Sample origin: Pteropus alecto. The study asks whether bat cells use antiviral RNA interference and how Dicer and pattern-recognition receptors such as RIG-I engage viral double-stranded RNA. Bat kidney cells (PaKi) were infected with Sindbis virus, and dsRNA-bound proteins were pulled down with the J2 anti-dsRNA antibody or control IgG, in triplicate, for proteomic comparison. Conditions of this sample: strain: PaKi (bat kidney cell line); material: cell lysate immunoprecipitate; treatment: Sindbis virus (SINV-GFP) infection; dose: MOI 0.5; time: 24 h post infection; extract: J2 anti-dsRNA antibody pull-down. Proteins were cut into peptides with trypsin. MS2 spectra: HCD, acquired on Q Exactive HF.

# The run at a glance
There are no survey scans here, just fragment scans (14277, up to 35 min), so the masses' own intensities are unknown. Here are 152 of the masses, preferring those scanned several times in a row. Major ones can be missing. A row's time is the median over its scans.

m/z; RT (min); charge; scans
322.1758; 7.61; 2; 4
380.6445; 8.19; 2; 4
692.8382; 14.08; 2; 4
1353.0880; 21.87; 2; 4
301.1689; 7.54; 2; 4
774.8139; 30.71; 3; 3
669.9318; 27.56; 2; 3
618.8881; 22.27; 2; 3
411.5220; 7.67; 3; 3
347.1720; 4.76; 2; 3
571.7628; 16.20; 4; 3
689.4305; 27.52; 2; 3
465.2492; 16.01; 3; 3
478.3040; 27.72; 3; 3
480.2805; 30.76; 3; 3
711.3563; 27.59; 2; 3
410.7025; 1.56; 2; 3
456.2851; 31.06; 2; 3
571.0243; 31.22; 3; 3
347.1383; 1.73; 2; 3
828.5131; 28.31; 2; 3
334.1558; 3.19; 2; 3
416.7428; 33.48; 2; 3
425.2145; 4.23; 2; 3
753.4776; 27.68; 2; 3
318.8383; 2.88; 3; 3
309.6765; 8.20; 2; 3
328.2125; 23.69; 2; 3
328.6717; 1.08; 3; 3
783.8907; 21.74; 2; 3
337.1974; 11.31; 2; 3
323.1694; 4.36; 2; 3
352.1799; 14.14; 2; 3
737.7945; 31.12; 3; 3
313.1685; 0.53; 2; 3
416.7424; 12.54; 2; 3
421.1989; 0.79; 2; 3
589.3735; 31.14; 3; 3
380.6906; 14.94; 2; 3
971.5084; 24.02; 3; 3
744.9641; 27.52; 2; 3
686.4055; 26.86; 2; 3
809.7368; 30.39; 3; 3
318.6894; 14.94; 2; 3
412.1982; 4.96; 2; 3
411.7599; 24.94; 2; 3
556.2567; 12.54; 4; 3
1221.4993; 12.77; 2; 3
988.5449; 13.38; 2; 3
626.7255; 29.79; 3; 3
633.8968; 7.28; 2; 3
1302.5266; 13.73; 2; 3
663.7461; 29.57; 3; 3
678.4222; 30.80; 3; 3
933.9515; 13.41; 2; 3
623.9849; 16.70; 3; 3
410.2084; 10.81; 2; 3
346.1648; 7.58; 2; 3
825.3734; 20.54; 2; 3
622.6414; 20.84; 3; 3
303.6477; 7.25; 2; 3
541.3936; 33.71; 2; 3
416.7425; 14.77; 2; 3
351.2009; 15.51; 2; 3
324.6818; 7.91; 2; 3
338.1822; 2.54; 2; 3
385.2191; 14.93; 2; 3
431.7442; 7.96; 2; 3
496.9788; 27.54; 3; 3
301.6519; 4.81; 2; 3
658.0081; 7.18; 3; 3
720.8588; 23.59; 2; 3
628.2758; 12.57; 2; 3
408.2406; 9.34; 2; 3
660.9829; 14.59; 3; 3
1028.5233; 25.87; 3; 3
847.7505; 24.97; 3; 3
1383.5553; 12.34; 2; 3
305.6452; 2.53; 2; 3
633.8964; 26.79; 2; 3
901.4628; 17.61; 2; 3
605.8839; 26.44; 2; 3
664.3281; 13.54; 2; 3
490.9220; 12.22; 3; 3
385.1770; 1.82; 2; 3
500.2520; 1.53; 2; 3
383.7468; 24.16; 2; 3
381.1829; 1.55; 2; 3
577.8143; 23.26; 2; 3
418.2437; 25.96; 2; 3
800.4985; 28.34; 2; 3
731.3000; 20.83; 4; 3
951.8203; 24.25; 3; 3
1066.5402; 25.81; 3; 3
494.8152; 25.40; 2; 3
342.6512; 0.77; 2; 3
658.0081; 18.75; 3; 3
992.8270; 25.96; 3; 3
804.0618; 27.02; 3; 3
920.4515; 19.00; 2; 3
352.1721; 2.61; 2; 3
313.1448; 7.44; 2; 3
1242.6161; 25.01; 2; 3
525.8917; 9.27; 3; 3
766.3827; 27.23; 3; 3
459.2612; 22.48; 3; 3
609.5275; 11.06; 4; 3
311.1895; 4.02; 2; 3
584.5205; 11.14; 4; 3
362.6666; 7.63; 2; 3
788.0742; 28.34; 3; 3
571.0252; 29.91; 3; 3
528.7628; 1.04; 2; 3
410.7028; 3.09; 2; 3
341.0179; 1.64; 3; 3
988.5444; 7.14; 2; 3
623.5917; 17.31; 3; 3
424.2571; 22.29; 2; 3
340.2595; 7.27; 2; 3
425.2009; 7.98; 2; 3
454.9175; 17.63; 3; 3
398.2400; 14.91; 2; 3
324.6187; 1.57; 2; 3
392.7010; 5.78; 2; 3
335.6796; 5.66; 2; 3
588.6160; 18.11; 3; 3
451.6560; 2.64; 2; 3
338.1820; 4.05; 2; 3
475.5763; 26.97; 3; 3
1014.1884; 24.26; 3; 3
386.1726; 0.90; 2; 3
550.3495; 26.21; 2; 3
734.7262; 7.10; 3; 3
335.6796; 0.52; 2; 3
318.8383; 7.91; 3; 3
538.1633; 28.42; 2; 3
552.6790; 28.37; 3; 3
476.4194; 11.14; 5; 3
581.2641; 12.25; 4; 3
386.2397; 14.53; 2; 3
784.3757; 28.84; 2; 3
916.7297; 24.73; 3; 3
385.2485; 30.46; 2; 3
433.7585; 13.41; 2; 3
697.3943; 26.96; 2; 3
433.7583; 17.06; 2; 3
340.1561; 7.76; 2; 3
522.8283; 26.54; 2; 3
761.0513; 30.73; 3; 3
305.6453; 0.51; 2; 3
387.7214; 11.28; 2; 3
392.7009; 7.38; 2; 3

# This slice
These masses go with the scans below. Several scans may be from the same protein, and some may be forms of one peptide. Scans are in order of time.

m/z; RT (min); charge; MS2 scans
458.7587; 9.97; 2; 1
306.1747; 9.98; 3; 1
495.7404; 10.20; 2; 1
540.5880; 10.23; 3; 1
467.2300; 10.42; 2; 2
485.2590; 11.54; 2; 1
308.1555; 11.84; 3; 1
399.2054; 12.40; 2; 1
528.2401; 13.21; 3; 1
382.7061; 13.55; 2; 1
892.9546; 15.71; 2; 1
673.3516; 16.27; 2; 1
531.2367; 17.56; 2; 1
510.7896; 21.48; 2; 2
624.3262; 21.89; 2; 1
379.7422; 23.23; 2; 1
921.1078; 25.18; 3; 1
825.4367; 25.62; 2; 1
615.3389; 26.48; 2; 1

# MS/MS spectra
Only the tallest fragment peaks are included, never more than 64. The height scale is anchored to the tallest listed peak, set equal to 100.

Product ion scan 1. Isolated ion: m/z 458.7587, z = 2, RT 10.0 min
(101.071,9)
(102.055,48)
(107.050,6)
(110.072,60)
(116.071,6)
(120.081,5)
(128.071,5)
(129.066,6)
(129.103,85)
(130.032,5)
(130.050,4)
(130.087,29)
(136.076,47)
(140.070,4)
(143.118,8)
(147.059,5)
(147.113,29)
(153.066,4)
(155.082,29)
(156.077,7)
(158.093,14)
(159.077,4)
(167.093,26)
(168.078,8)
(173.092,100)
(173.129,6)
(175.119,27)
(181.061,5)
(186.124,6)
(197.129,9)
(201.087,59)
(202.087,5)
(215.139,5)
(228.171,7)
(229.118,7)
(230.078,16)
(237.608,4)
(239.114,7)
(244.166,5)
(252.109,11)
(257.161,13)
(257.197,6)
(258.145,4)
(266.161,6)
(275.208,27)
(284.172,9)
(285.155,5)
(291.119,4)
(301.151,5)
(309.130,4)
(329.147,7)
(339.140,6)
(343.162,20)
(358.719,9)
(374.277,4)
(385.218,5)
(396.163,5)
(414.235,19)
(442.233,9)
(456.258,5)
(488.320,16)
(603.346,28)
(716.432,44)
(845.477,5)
Fragment annotation: 102.055 [immonium E], 129.103 [y1-H2O], 130.087 [y1-NH3], 147.113 [y1], 173.092 [a2], 201.087 [b2], 257.197 [y2-H2O], 275.208 [y2], 329.147 [int DNV], 343.162 [int IDN], 358.719 [y6++], 374.277 [y3], 414.235 [y7-H2O++], 442.233 [int IDNV], 488.320 [y4], 603.346 [y5], 716.432 [y6], 845.477 [y7]
Interpretation: AEIDNVKK, probability 0.99
Protein: Keratin, type II cytoskeletal 5 (KRT5, P13647, Homo sapiens) (or a close relative), a common contaminant

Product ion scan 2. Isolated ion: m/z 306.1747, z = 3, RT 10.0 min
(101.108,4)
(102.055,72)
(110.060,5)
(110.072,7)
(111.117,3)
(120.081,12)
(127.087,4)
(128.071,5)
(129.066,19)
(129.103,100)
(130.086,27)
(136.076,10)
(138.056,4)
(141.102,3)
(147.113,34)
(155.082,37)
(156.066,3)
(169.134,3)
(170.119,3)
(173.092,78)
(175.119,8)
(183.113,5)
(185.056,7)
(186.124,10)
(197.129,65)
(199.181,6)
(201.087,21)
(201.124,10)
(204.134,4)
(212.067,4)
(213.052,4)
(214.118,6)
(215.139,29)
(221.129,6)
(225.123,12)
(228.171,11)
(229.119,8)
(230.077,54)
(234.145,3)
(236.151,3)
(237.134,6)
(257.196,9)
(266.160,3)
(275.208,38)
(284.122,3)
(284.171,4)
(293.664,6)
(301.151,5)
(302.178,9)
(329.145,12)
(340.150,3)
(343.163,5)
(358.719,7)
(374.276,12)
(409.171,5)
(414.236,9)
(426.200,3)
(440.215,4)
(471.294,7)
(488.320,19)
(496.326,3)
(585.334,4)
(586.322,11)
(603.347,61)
The same neutral mass as scan 1, at another charge and at about the same time. Recurring here: that scan's b2, y1, y2, y3, y4, y5 and y6++.
Fragment annotation: 101.108 [immonium K], 102.055 [immonium E], 129.103 [y1-H2O], 130.086 [y1-NH3], 147.113 [y1], 173.092 [a2], 201.087 [b2], 236.151 [y4-NH3++], 257.196 [y2-H2O], 275.208 [y2], 293.664 [y5-NH3++], 302.178 [y5++], 329.145 [int DNV], 343.163 [int IDN], 358.719 [y6++], 374.276 [y3], 414.236 [y7-H2O++], 471.294 [y4-NH3], 488.320 [y4], 585.334 [y5-H2O], 586.322 [y5-NH3], 603.347 [y5]
Interpretation: AEIDNVKK, probability 0.99
Protein: Keratin, type II cytoskeletal 5 (KRT5, P13647, Homo sapiens) (or a close relative), a common contaminant

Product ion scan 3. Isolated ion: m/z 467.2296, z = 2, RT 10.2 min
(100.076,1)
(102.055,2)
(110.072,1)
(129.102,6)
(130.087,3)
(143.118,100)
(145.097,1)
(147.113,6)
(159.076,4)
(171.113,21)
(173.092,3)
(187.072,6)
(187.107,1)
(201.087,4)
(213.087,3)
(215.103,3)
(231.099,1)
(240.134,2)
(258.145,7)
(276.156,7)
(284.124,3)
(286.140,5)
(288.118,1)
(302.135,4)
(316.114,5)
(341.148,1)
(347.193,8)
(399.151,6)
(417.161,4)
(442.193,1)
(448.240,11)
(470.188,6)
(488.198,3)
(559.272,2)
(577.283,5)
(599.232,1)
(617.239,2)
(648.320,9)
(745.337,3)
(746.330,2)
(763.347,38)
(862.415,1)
Fragment annotation: 102.055 [immonium E], 129.102 [y1-H2O], 130.087 [y1-NH3], 143.118 [a2], 145.097 [int TA-CO], 147.113 [y1], 159.076 [int DA-CO], 171.113 [b2], 173.092 [int TA], 187.072 [int DA], 187.107 [int VD-CO], 201.087 [int AE], 213.087 [int ET-H2O], 215.103 [int VD], 231.099 [int ET], 258.145 [a3], 276.156 [y2], 284.124 [int AET-H2O], 286.140 [b3], 302.135 [int AET], 316.114 [int DAE], 347.193 [y3], 417.161 [int DAET], 448.240 [y4], 559.272 [y5-H2O], 577.283 [y5], 648.320 [y6], 745.337 [y7-H2O], 763.347 [y7], 862.415 [y8]
Interpretation: AVDAETAEK, probability 0.99
Protein: Immunoglobulin G-binding protein G (spg, P06654, Streptococcus sp.), a common contaminant

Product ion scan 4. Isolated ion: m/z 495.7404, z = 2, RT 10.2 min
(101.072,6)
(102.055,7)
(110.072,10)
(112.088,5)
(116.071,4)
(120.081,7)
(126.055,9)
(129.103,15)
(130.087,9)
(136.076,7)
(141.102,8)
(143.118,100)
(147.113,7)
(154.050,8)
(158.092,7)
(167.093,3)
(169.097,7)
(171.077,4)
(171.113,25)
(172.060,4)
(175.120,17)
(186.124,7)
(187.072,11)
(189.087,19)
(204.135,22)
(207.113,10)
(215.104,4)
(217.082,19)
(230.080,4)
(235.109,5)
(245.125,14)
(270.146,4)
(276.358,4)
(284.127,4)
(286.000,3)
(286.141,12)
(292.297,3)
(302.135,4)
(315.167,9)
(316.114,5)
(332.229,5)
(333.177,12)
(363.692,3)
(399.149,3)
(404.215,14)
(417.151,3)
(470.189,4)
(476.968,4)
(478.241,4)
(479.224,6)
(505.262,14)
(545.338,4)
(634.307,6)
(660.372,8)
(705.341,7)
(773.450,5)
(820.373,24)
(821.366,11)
Against scan 3, the neutral mass is about 57.02 Da heavier. Shared peaks include scan 3's b2, b3 and y1. Shifted by that mass: that scan's y2 to 333.177, y3 to 404.215, y4 to 505.262, y5 to 634.307, y6 to 705.341.
Fragment annotation: 102.055 [immonium E], 129.103 [y1-H2O], 130.087 [y1-NH3], 143.118 [a2], 147.113 [y1], 171.113 [b2], 187.072 [int DA], 215.104 [int VD], 284.127 [int AET-H2O], 286.141 [b3], 302.135 [int AET], 315.167 [y2-H2O], 316.114 [int DAE], 333.177 [y2], 404.215 [y3], 505.262 [y4], 634.307 [y5], 705.341 [y6], 820.373 [y7]
Interpretation: AVDAETAE[+57.0215]K, probability 0.75; alternatively other, probability 0.25
Protein: Immunoglobulin G-binding protein G (spg, P06654, Streptococcus sp.), a common contaminant, if the peptide is right

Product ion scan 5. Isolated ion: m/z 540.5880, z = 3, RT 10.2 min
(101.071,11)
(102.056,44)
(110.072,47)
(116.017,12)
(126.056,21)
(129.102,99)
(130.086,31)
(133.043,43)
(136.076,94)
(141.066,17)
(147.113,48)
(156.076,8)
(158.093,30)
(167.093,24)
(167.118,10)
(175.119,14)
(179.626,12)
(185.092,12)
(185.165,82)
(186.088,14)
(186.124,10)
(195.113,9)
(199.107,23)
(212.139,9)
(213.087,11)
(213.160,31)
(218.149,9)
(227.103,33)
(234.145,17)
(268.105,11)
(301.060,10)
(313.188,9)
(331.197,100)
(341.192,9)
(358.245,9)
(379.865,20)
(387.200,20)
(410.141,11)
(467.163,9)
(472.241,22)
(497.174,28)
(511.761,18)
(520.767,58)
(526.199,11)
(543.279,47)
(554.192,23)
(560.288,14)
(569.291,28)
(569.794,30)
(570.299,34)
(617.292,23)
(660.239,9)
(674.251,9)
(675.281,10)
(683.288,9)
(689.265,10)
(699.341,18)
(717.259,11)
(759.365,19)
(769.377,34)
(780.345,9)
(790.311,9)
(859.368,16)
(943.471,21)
Fragment annotation: 101.071 [immonium Q], 102.056 [immonium E], 110.072 [immonium H], 129.102 [y1-H2O], 130.086 [y1-NH3], 147.113 [y1], 158.093 [a2], 186.088 [b2], 234.145 [y2], 313.188 [y3-H2O], 331.197 [y3], 543.279 [y5], 769.377 [y7]
Interpretation: NAEQHQAAPEPDPSK picked at isotope +1, probability 0.90
Protein: YLP motif-containing protein 1 (PAL_GLEAN10020653, L5JQL6)

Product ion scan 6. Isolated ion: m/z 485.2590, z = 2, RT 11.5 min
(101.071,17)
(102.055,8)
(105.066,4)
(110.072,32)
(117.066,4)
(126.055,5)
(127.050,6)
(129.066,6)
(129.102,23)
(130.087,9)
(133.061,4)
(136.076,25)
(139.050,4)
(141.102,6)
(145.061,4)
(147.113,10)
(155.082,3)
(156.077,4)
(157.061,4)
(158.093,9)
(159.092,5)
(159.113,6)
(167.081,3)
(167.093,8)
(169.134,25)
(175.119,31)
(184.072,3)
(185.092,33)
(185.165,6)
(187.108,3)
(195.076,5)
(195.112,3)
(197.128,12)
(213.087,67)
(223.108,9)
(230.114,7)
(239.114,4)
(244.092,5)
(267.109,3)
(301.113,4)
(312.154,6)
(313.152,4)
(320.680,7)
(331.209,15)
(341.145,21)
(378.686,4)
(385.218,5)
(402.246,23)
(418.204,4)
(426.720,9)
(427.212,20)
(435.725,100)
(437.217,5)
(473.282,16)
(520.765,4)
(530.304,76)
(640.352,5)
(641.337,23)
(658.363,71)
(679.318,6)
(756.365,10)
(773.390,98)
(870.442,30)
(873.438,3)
Fragment annotation: 101.071 [immonium Q], 129.066 [int GA], 158.093 [y1-NH3], 169.134 [a2], 175.119 [y1], 185.092 [int PD-CO], 197.128 [b2], 213.087 [int PD], 244.092 [int DQ], 301.113 [int DQG], 312.154 [b3], 331.209 [y3], 341.145 [int PDQ], 378.686 [y8-NH3++], 385.218 [y4-NH3], 402.246 [y4], 426.720 [y9-H2O++], 427.212 [y9-NH3++], 435.725 [y9++], 473.282 [y5], 530.304 [y6], 641.337 [y7-NH3], 658.363 [y7], 756.365 [y8-NH3], 773.390 [y8], 870.442 [y9]
Interpretation: VPDQGAAGVR, probability 0.99
Protein: Myosin-Ie (PAL_GLEAN10023424, L5K4J5)

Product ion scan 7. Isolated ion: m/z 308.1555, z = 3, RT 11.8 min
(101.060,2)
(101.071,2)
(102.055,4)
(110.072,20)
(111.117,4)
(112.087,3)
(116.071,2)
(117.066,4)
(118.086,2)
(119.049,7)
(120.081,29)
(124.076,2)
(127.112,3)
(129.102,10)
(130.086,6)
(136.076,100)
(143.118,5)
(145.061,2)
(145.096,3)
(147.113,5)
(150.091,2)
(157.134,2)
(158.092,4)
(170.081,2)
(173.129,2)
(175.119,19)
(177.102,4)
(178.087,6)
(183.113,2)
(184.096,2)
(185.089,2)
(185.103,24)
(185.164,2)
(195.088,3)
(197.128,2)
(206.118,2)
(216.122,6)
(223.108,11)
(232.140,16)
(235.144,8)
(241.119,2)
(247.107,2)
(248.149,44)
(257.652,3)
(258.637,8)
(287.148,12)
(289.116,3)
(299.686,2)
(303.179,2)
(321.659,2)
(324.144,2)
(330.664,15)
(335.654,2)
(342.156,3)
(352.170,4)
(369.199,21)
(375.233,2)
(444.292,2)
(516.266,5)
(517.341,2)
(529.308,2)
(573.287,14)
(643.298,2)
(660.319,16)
Fragment annotation: 110.072 [immonium H], 112.087 [immonium R-NH3], 117.066 [int SG-CO], 120.081 [immonium F], 136.076 [immonium Y], 145.061 [int SG], 158.092 [y1-NH3], 175.119 [y1], 185.103 [y3++], 195.088 [int HG], 232.140 [y2], 235.144 [a2], 258.637 [y4++], 287.148 [y5++], 321.659 [y6-H2O++], 330.664 [y6++], 342.156 [int GFH], 352.170 [y3-NH3], 369.199 [y3], 516.266 [y4], 573.287 [y5], 643.298 [y6-NH3], 660.319 [y6]
Interpretation: VYSGFHGR, probability 0.99
Protein: Nucleolar RNA helicase 2 (PAL_GLEAN10020553, L5KDF5)

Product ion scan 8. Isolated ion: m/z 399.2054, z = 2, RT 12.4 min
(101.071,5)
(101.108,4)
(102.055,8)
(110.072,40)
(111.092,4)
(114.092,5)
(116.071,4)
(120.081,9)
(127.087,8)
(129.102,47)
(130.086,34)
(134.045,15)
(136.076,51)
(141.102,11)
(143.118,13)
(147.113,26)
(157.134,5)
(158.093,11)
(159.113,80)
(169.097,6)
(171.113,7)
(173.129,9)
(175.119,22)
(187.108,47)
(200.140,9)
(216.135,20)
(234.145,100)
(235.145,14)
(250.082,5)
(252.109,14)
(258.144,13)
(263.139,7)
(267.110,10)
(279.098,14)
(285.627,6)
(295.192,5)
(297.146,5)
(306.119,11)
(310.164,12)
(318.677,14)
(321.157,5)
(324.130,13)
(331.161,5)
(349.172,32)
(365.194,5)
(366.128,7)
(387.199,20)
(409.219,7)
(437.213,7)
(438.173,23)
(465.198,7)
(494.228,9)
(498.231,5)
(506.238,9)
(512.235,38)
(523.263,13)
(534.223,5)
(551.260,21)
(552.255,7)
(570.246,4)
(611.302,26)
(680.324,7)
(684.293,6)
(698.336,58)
Fragment annotation: 101.108 [immonium K], 129.102 [y1-H2O], 130.086 [y1-NH3], 136.076 [immonium Y], 147.113 [y1], 159.113 [a2], 169.097 [b2-H2O], 187.108 [b2], 216.135 [y2-H2O], 234.145 [y2], 235.145 [int VY-CO], 263.139 [int VY], 279.098 [int YD], 331.161 [y3-H2O], 349.172 [y3], 366.128 [int YDS], 465.198 [int SVYD], 494.228 [y4-H2O], 512.235 [y4], 611.302 [y5], 680.324 [y6-H2O], 698.336 [y6]
Interpretation: VSVYDSK, probability 0.99
Protein: Double-stranded RNA-specific adenosine deaminase (PAL_GLEAN10005451, L5JUV0)

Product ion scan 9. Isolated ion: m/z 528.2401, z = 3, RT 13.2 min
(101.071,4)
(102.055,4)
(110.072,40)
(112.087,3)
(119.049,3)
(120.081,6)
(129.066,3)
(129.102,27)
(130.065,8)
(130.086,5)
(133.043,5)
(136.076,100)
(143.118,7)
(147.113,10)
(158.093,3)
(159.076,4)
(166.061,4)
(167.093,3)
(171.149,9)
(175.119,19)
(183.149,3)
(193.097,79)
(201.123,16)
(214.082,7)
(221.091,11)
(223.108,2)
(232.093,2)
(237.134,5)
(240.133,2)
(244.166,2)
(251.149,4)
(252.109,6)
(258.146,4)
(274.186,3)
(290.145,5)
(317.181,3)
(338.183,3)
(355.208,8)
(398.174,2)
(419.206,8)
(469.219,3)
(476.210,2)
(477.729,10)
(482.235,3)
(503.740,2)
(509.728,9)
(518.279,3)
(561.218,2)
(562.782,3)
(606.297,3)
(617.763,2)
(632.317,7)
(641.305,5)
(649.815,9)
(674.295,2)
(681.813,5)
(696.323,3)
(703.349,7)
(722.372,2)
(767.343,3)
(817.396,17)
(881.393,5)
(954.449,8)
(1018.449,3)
Fragment annotation: 110.072 [immonium H], 112.087 [immonium R-NH3], 136.076 [immonium Y], 158.093 [y1-NH3], 175.119 [y1], 193.097 [a2], 214.082 [int SSG-H2O], 221.091 [b2], 232.093 [int SSG], 240.133 [int SGI-H2O], 251.149 [int IH], 252.109 [int HN], 258.146 [int SGI], 355.208 [y3-CH4SO], 419.206 [y3], 477.729 [y8-CH4SO++], 509.728 [y8++], 632.317 [y5-CH4SO], 649.815 [y12-CH4SO++], 681.813 [y12++], 703.349 [y6-CH4SO], 767.343 [y6], 817.396 [y7-CH4SO], 881.393 [y7], 954.449 [y8-CH4SO], 1018.449 [y8]
Interpretation: GYSSGIHNANYPM[+15.9949]R, probability 0.99
Protein: Myosin-Ie (PAL_GLEAN10023424, L5K4J5)

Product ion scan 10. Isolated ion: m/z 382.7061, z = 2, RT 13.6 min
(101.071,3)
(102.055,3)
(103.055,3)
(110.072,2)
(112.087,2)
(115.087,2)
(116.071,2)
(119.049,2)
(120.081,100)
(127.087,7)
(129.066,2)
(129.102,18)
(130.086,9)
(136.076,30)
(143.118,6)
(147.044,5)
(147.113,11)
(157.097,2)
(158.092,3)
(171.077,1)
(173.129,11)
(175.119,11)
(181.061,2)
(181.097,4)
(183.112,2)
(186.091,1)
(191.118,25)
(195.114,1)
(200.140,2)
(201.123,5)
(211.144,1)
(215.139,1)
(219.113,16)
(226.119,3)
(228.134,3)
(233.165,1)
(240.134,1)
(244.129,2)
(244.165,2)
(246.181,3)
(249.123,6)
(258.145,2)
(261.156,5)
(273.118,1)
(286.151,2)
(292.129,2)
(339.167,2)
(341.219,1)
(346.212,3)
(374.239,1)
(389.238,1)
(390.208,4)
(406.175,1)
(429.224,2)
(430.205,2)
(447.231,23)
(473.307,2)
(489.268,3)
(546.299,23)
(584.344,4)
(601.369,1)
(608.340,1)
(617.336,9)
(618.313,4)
Fragment annotation: 101.071 [int GA-CO], 112.087 [immonium R-NH3], 120.081 [immonium F], 129.066 [int GA], 129.102 [int VG-CO], 157.097 [int VG], 158.092 [y1-NH3], 175.119 [y1], 191.118 [a2], 219.113 [b2], 226.119 [int VGS-H2O], 228.134 [int AVG], 244.129 [int VGS], 273.118 [int GSGA], 286.151 [y3-NH3], 390.208 [y4], 429.224 [y5-H2O], 430.205 [y5-NH3], 447.231 [y5], 546.299 [y6], 617.336 [y7]
Interpretation: FAVGSGAR, probability 0.99
Protein: Actin-related protein 2/3 complex subunit 1A (PAL_GLEAN10025118, L5KJW2)

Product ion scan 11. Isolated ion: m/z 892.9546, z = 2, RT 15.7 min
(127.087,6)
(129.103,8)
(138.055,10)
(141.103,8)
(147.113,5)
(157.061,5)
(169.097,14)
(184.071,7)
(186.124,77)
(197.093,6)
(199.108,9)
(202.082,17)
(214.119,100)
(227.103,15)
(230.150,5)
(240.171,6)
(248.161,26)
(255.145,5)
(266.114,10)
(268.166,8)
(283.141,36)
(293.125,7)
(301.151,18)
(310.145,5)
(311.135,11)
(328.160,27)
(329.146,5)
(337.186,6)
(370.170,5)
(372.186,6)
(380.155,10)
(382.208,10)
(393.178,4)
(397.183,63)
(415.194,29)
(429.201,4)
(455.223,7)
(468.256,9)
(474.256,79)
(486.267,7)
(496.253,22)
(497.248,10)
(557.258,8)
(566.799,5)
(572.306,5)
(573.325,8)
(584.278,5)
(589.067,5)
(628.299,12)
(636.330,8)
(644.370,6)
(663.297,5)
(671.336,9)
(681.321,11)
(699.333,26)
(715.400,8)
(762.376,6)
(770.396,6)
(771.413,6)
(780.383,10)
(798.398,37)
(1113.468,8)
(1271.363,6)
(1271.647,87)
Fragment annotation: 129.103 [y1-H2O], 147.113 [y1], 184.071 [int NS-H2O], 186.124 [a2], 197.093 [b2-NH3], 199.108 [int PE-CO], 202.082 [int NS], 214.119 [b2], 227.103 [int PE], 230.150 [y2-H2O], 248.161 [y2], 268.166 [int AVP], 283.141 [int VNS-H2O], 301.151 [int VNS], 311.135 [b3-NH3], 328.160 [b3], 372.186 [int TQAA], 397.183 [b4-H2O], 415.194 [b4], 429.201 [int PETT], 474.256 [y4], 496.253 [b5-H2O], 557.258 [int PETTQ], 573.325 [y5], 628.299 [int PETTQA], 636.330 [y12++], 644.370 [y6], 715.400 [y7], 1271.647 [y12]
Interpretation: NVNSVPETTQAAVPETK, probability 0.99
Protein: Double-stranded RNA-specific adenosine deaminase (PAL_GLEAN10005451, L5JUV0)

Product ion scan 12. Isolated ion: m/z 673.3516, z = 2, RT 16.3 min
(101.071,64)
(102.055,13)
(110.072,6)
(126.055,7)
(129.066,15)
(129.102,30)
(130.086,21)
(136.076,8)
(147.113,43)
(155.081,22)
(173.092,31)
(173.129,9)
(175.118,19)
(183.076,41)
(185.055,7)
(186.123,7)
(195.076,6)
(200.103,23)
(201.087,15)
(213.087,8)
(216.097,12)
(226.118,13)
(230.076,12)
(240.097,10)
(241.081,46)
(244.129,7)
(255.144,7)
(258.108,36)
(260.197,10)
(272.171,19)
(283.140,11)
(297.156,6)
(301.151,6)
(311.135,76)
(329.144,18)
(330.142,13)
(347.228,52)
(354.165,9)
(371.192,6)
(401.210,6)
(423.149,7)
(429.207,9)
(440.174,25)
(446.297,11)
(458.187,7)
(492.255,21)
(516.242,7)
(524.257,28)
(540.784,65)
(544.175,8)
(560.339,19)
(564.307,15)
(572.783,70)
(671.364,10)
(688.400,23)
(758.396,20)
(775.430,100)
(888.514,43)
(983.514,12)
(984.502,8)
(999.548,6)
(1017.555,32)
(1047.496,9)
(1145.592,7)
Fragment annotation: 101.071 [immonium Q], 102.055 [a1], 129.102 [y1-H2O], 130.086 [y1-NH3], 147.113 [y1], 173.092 [a2], 183.076 [b2-H2O], 200.103 [int AQ], 201.087 [b2], 216.097 [int SQ], 240.097 [int QE-H2O], 258.108 [int QE], 260.197 [y2], 301.151 [a3], 311.135 [b3-H2O], 329.144 [b3], 330.142 [int SQN], 347.228 [y3], 371.192 [int QEL], 429.207 [int SQNV], 440.174 [b4-H2O], 446.297 [y4], 458.187 [b4], 560.339 [y5], 564.307 [y10-H2O++], 688.400 [y6], 758.396 [y7-NH3], 775.430 [y7], 888.514 [y8], 999.548 [y9-H2O], 1017.555 [y9]
Interpretation: EAQELSQNVSIK, probability 0.99
Protein: Nucleolar RNA helicase 2 (PAL_GLEAN10020553, L5KDF5)

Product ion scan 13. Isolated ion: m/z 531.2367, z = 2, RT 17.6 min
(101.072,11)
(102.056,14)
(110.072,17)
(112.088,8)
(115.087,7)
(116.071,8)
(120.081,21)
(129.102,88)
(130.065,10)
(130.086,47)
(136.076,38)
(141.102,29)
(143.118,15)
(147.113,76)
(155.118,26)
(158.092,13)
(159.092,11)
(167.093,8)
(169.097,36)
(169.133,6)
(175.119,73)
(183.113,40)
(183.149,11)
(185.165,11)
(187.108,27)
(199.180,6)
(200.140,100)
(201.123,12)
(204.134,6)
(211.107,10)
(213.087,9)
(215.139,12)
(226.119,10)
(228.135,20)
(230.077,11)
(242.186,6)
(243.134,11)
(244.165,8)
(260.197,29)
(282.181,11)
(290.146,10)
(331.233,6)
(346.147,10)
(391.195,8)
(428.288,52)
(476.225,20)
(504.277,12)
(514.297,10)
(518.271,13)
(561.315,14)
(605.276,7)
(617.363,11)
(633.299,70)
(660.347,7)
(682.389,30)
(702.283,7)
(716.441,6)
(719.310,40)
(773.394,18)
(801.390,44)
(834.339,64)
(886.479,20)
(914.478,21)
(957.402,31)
Fragment annotation: 102.056 [immonium E], 112.088 [immonium R-NH3], 158.092 [y1-NH3], 159.092 [immonium W], 175.119 [y1], 200.140 [a2], 211.107 [b2-NH3], 228.135 [b2], 290.146 [y2], 476.225 [y3], 702.283 [y5-NH3], 719.310 [y5], 834.339 [y6]
Interpretation: NLDNEWDR, probability 0.99
Protein: YLP motif-containing protein 1 (PAL_GLEAN10020653, L5JQL6)

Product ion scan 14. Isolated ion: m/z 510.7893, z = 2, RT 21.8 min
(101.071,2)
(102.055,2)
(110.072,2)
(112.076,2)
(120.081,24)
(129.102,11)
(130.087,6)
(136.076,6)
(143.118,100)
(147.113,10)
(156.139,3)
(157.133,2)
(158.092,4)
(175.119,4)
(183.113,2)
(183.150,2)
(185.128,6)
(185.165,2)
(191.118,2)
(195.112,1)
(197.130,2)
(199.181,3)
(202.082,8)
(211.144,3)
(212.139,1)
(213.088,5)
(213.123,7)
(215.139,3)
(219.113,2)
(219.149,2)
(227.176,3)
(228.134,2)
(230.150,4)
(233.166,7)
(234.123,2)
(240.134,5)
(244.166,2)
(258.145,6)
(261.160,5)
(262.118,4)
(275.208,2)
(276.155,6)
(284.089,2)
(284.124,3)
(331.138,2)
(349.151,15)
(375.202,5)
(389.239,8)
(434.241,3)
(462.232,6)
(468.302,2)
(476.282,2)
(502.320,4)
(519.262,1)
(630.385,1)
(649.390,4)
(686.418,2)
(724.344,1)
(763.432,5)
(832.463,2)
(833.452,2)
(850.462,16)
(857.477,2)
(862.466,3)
Fragment annotation: 102.055 [immonium E], 120.081 [immonium F], 129.102 [y1-H2O], 130.087 [y1-NH3], 143.118 [a1], 147.113 [y1], 199.181 [int LL-CO], 202.082 [int SN], 227.176 [int LL], 230.150 [a2], 233.166 [int FL-CO], 234.123 [int NF-CO], 240.134 [b2-H2O], 258.145 [b2], 261.160 [int FL], 262.118 [int NF], 276.155 [y2], 331.138 [int SNF-H2O], 349.151 [int SNF], 375.202 [int NFL], 389.239 [y3], 462.232 [int SNFL], 502.320 [y4], 519.262 [b4], 649.390 [y5], 763.432 [y6], 832.463 [y7-H2O], 850.462 [y7]
Interpretation: [+57.0215]-ISNFLLEK, probability 0.85; alternatively other, probability 0.15

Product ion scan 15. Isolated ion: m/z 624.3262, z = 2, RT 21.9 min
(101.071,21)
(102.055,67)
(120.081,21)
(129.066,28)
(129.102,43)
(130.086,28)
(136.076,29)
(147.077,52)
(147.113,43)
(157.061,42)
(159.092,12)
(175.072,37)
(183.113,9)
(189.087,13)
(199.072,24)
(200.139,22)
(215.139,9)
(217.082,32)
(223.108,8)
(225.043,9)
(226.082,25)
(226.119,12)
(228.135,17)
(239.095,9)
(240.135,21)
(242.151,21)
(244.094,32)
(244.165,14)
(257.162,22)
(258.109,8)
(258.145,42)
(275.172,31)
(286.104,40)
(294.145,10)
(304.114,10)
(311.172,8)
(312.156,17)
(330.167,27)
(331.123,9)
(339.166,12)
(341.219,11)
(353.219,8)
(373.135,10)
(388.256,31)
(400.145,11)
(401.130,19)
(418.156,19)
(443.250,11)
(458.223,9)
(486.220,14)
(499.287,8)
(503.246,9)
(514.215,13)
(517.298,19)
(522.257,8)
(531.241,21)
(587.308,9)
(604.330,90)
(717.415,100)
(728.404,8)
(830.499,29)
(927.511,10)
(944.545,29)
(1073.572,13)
Fragment annotation: 101.071 [immonium Q], 102.055 [immonium E], 129.102 [y1-H2O], 130.086 [y1-NH3], 147.077 [a2], 147.113 [y1], 157.061 [b2-H2O], 175.072 [b2], 189.087 [int SE-CO], 199.072 [int SE-H2O], 200.139 [int NL-CO], 217.082 [int SE], 226.082 [int EN-H2O], 228.135 [int NL], 242.151 [int LQ], 244.094 [int EN], 257.162 [y2-H2O], 258.145 [y2-NH3], 275.172 [y2], 286.104 [b3-H2O], 304.114 [b3], 312.156 [int LSE-H2O], 330.167 [int LSE], 331.123 [int SEN], 341.219 [int NLL], 388.256 [y3], 400.145 [b4-H2O], 401.130 [b4-NH3], 418.156 [b4], 443.250 [int LLSE], 458.223 [int SELQ], 499.287 [y4-H2O], 503.246 [a5], 514.215 [b5-NH3], 517.298 [y4], 531.241 [b5], 587.308 [y5-NH3], 604.330 [y5], 717.415 [y6], 830.499 [y7], 927.511 [y8-NH3], 944.545 [y8]
Interpretation: SSENLLSELQK, probability 0.99
Protein: Unconventional myosin-VI (PAL_GLEAN10025233, L5JPR7)

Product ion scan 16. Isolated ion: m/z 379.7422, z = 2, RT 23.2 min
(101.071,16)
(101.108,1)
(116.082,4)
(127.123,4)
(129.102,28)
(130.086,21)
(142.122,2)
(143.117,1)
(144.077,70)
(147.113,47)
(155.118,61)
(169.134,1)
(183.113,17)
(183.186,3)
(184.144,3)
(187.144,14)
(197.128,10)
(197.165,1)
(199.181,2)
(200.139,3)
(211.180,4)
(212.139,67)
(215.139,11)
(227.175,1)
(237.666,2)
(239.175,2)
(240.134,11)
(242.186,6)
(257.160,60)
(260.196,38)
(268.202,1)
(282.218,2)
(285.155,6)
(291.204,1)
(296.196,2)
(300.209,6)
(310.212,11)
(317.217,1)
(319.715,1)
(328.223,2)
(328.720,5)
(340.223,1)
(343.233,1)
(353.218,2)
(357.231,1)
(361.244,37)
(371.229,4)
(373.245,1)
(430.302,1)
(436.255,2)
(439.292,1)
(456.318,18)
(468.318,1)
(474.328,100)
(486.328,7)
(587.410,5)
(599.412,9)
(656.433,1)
Fragment annotation: 101.108 [immonium K], 129.102 [y1-H2O], 130.086 [y1-NH3], 147.113 [y1], 187.144 [int IT-CO], 197.128 [int IT-H2O], 200.139 [a2], 215.139 [int IT], 237.666 [y4++], 242.186 [y2-H2O], 257.160 [a3], 260.196 [y2], 285.155 [b3], 310.212 [int ITI-H2O], 328.223 [int ITI], 343.233 [y3-H2O], 361.244 [y3], 371.229 [p-NH3++], 456.318 [y4-H2O], 474.328 [y4]
Interpretation: [+57.0215]-GLGITIK, probability 0.20; alternatively [+57.0215]-GLGITLK, probability 0.20; alternatively other, probability 0.60
The I/L forms fit the peaks equally well.
Protein: Magnesium transporter NIPA4 (PAL_GLEAN10018817, L5L101), if the peptide is right

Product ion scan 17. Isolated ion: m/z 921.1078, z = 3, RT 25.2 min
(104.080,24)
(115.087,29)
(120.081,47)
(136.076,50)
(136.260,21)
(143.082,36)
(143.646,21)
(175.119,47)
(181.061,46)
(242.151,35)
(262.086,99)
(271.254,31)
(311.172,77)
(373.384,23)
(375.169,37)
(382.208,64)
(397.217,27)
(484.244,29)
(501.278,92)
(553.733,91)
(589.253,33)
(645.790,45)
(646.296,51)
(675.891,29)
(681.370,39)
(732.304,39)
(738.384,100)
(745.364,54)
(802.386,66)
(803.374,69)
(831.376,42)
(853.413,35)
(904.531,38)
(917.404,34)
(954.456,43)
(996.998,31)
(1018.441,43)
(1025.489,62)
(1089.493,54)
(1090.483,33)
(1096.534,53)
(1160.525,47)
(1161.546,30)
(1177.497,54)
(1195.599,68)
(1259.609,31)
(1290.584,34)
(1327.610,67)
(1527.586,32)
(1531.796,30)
Fragment annotation: none
Interpretation: not identified

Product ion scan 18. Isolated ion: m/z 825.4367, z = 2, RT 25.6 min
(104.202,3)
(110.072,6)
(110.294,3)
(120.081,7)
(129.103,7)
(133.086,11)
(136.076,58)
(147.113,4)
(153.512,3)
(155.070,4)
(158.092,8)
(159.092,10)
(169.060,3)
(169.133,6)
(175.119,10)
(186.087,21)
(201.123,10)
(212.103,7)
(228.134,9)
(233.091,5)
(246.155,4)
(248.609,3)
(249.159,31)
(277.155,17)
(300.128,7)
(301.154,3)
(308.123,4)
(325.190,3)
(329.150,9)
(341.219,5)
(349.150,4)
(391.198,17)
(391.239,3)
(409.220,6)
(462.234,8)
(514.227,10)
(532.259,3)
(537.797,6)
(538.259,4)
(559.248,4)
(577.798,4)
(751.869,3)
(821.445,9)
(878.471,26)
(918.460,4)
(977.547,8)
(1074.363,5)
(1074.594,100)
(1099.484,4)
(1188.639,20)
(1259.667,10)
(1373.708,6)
Fragment annotation: 136.076 [immonium Y], 158.092 [y1-NH3], 175.119 [y1], 186.087 [int NA], 212.103 [int NP], 228.134 [int LN], 246.155 [y2], 249.159 [a2], 277.155 [b2], 300.128 [int NAN], 341.219 [int GGLL], 391.198 [b3], 409.220 [y3], 462.234 [b4], 537.797 [y10++], 538.259 [y4], 559.248 [b5-NH3], 821.445 [y7], 878.471 [y8], 977.547 [y9], 1074.594 [y10], 1188.639 [y11], 1259.667 [y12], 1373.708 [y13]
Interpretation: YLNANPVGGLLEYAR, probability 0.99
Protein: Double-stranded RNA-specific adenosine deaminase (PAL_GLEAN10005451, L5JUV0)

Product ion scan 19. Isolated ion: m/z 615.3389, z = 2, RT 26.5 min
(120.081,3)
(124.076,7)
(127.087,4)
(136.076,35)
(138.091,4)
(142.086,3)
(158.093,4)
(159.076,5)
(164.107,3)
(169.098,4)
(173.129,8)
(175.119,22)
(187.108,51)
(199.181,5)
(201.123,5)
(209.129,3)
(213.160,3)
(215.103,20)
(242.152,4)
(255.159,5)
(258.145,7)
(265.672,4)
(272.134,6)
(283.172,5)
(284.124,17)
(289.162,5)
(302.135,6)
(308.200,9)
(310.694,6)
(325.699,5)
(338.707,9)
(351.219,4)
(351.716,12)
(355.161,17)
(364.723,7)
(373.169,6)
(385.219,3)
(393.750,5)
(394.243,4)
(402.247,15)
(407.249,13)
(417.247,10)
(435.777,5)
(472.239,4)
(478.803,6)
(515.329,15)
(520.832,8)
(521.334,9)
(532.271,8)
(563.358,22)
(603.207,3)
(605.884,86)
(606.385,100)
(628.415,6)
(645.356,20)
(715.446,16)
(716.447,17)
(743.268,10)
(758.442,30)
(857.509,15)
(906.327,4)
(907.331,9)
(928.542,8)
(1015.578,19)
Fragment annotation: 158.093 [y1-NH3], 175.119 [y1], 187.108 [a2], 215.103 [b2], 258.145 [int VSA], 284.124 [b3-H2O], 302.135 [b3], 355.161 [b4-H2O], 373.169 [b4], 417.247 [y3], 472.239 [b5], 532.271 [y4], 645.356 [y5], 758.442 [y6], 857.509 [y7], 928.542 [y8], 1015.578 [y9]
Interpretation: DVSAVLIDLER, probability 0.99
Protein: Double-stranded RNA-specific adenosine deaminase (PAL_GLEAN10005451, L5JUV0)

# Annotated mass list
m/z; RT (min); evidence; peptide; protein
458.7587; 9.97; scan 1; AEIDNVKK; KRT5 of Homo sapiens (or a close relative), a contaminant
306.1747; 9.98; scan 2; AEIDNVKK; KRT5 of Homo sapiens (or a close relative), a contaminant
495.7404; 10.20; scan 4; AVDAETAE[+57.0215]K (uncertain); spg of Streptococcus sp., a contaminant, if the peptide is right
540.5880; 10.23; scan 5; NAEQHQAAPEPDPSK picked at isotope +1; YLP motif-containing protein 1 (L5JQL6)
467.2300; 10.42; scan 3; AVDAETAEK; spg of Streptococcus sp., a contaminant
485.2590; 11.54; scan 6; VPDQGAAGVR; Myosin-Ie (L5K4J5)
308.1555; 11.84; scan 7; VYSGFHGR; Nucleolar RNA helicase 2 (L5KDF5)
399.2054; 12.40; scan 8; VSVYDSK; Double-stranded RNA-specific adenosine deaminase (L5JUV0)
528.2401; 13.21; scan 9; GYSSGIHNANYPM[+15.9949]R; Myosin-Ie (L5K4J5)
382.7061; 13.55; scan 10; FAVGSGAR; Actin-related protein 2/3 complex subunit 1A (L5KJW2)
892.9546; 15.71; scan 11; NVNSVPETTQAAVPETK; Double-stranded RNA-specific adenosine deaminase (L5JUV0)
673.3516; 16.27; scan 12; EAQELSQNVSIK; Nucleolar RNA helicase 2 (L5KDF5)
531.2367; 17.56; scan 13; NLDNEWDR; YLP motif-containing protein 1 (L5JQL6)
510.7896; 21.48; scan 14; [+57.0215]-ISNFLLEK; -
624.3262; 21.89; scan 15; SSENLLSELQK; Unconventional myosin-VI (L5JPR7)
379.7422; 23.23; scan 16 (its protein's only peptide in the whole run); [+57.0215]-GLGITIK (only a guess); Magnesium transporter NIPA4 (L5L101), if the peptide is right (rests on one peptide)
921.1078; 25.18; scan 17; unknown; -
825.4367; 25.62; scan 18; YLNANPVGGLLEYAR; Double-stranded RNA-specific adenosine deaminase (L5JUV0)
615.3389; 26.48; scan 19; DVSAVLIDLER; Double-stranded RNA-specific adenosine deaminase (L5JUV0)

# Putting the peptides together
- Scans 5 and 13: 2 peptides of YLP motif-containing protein 1 (PAL_GLEAN10020653, L5JQL6). These scans cover residues 223-237 and 1206-1213 of its 2050 residues.
- Scans 6 and 9: 2 peptides of Myosin-Ie (PAL_GLEAN10023424, L5K4J5). These scans cover residues 193-206 and 273-282 of its 361 residues.
- Scans 7 and 12: 2 peptides of Nucleolar RNA helicase 2 (PAL_GLEAN10020553, L5KDF5). These scans cover residues 434-441 and 451-462 of its 784 residues.
- Scans 8, 11, 18 and 19: 4 peptides of Double-stranded RNA-specific adenosine deaminase (PAL_GLEAN10005451, L5JUV0). These scans cover residues 169-179, 208-224, 561-575 and 922-928 of its 1039 residues.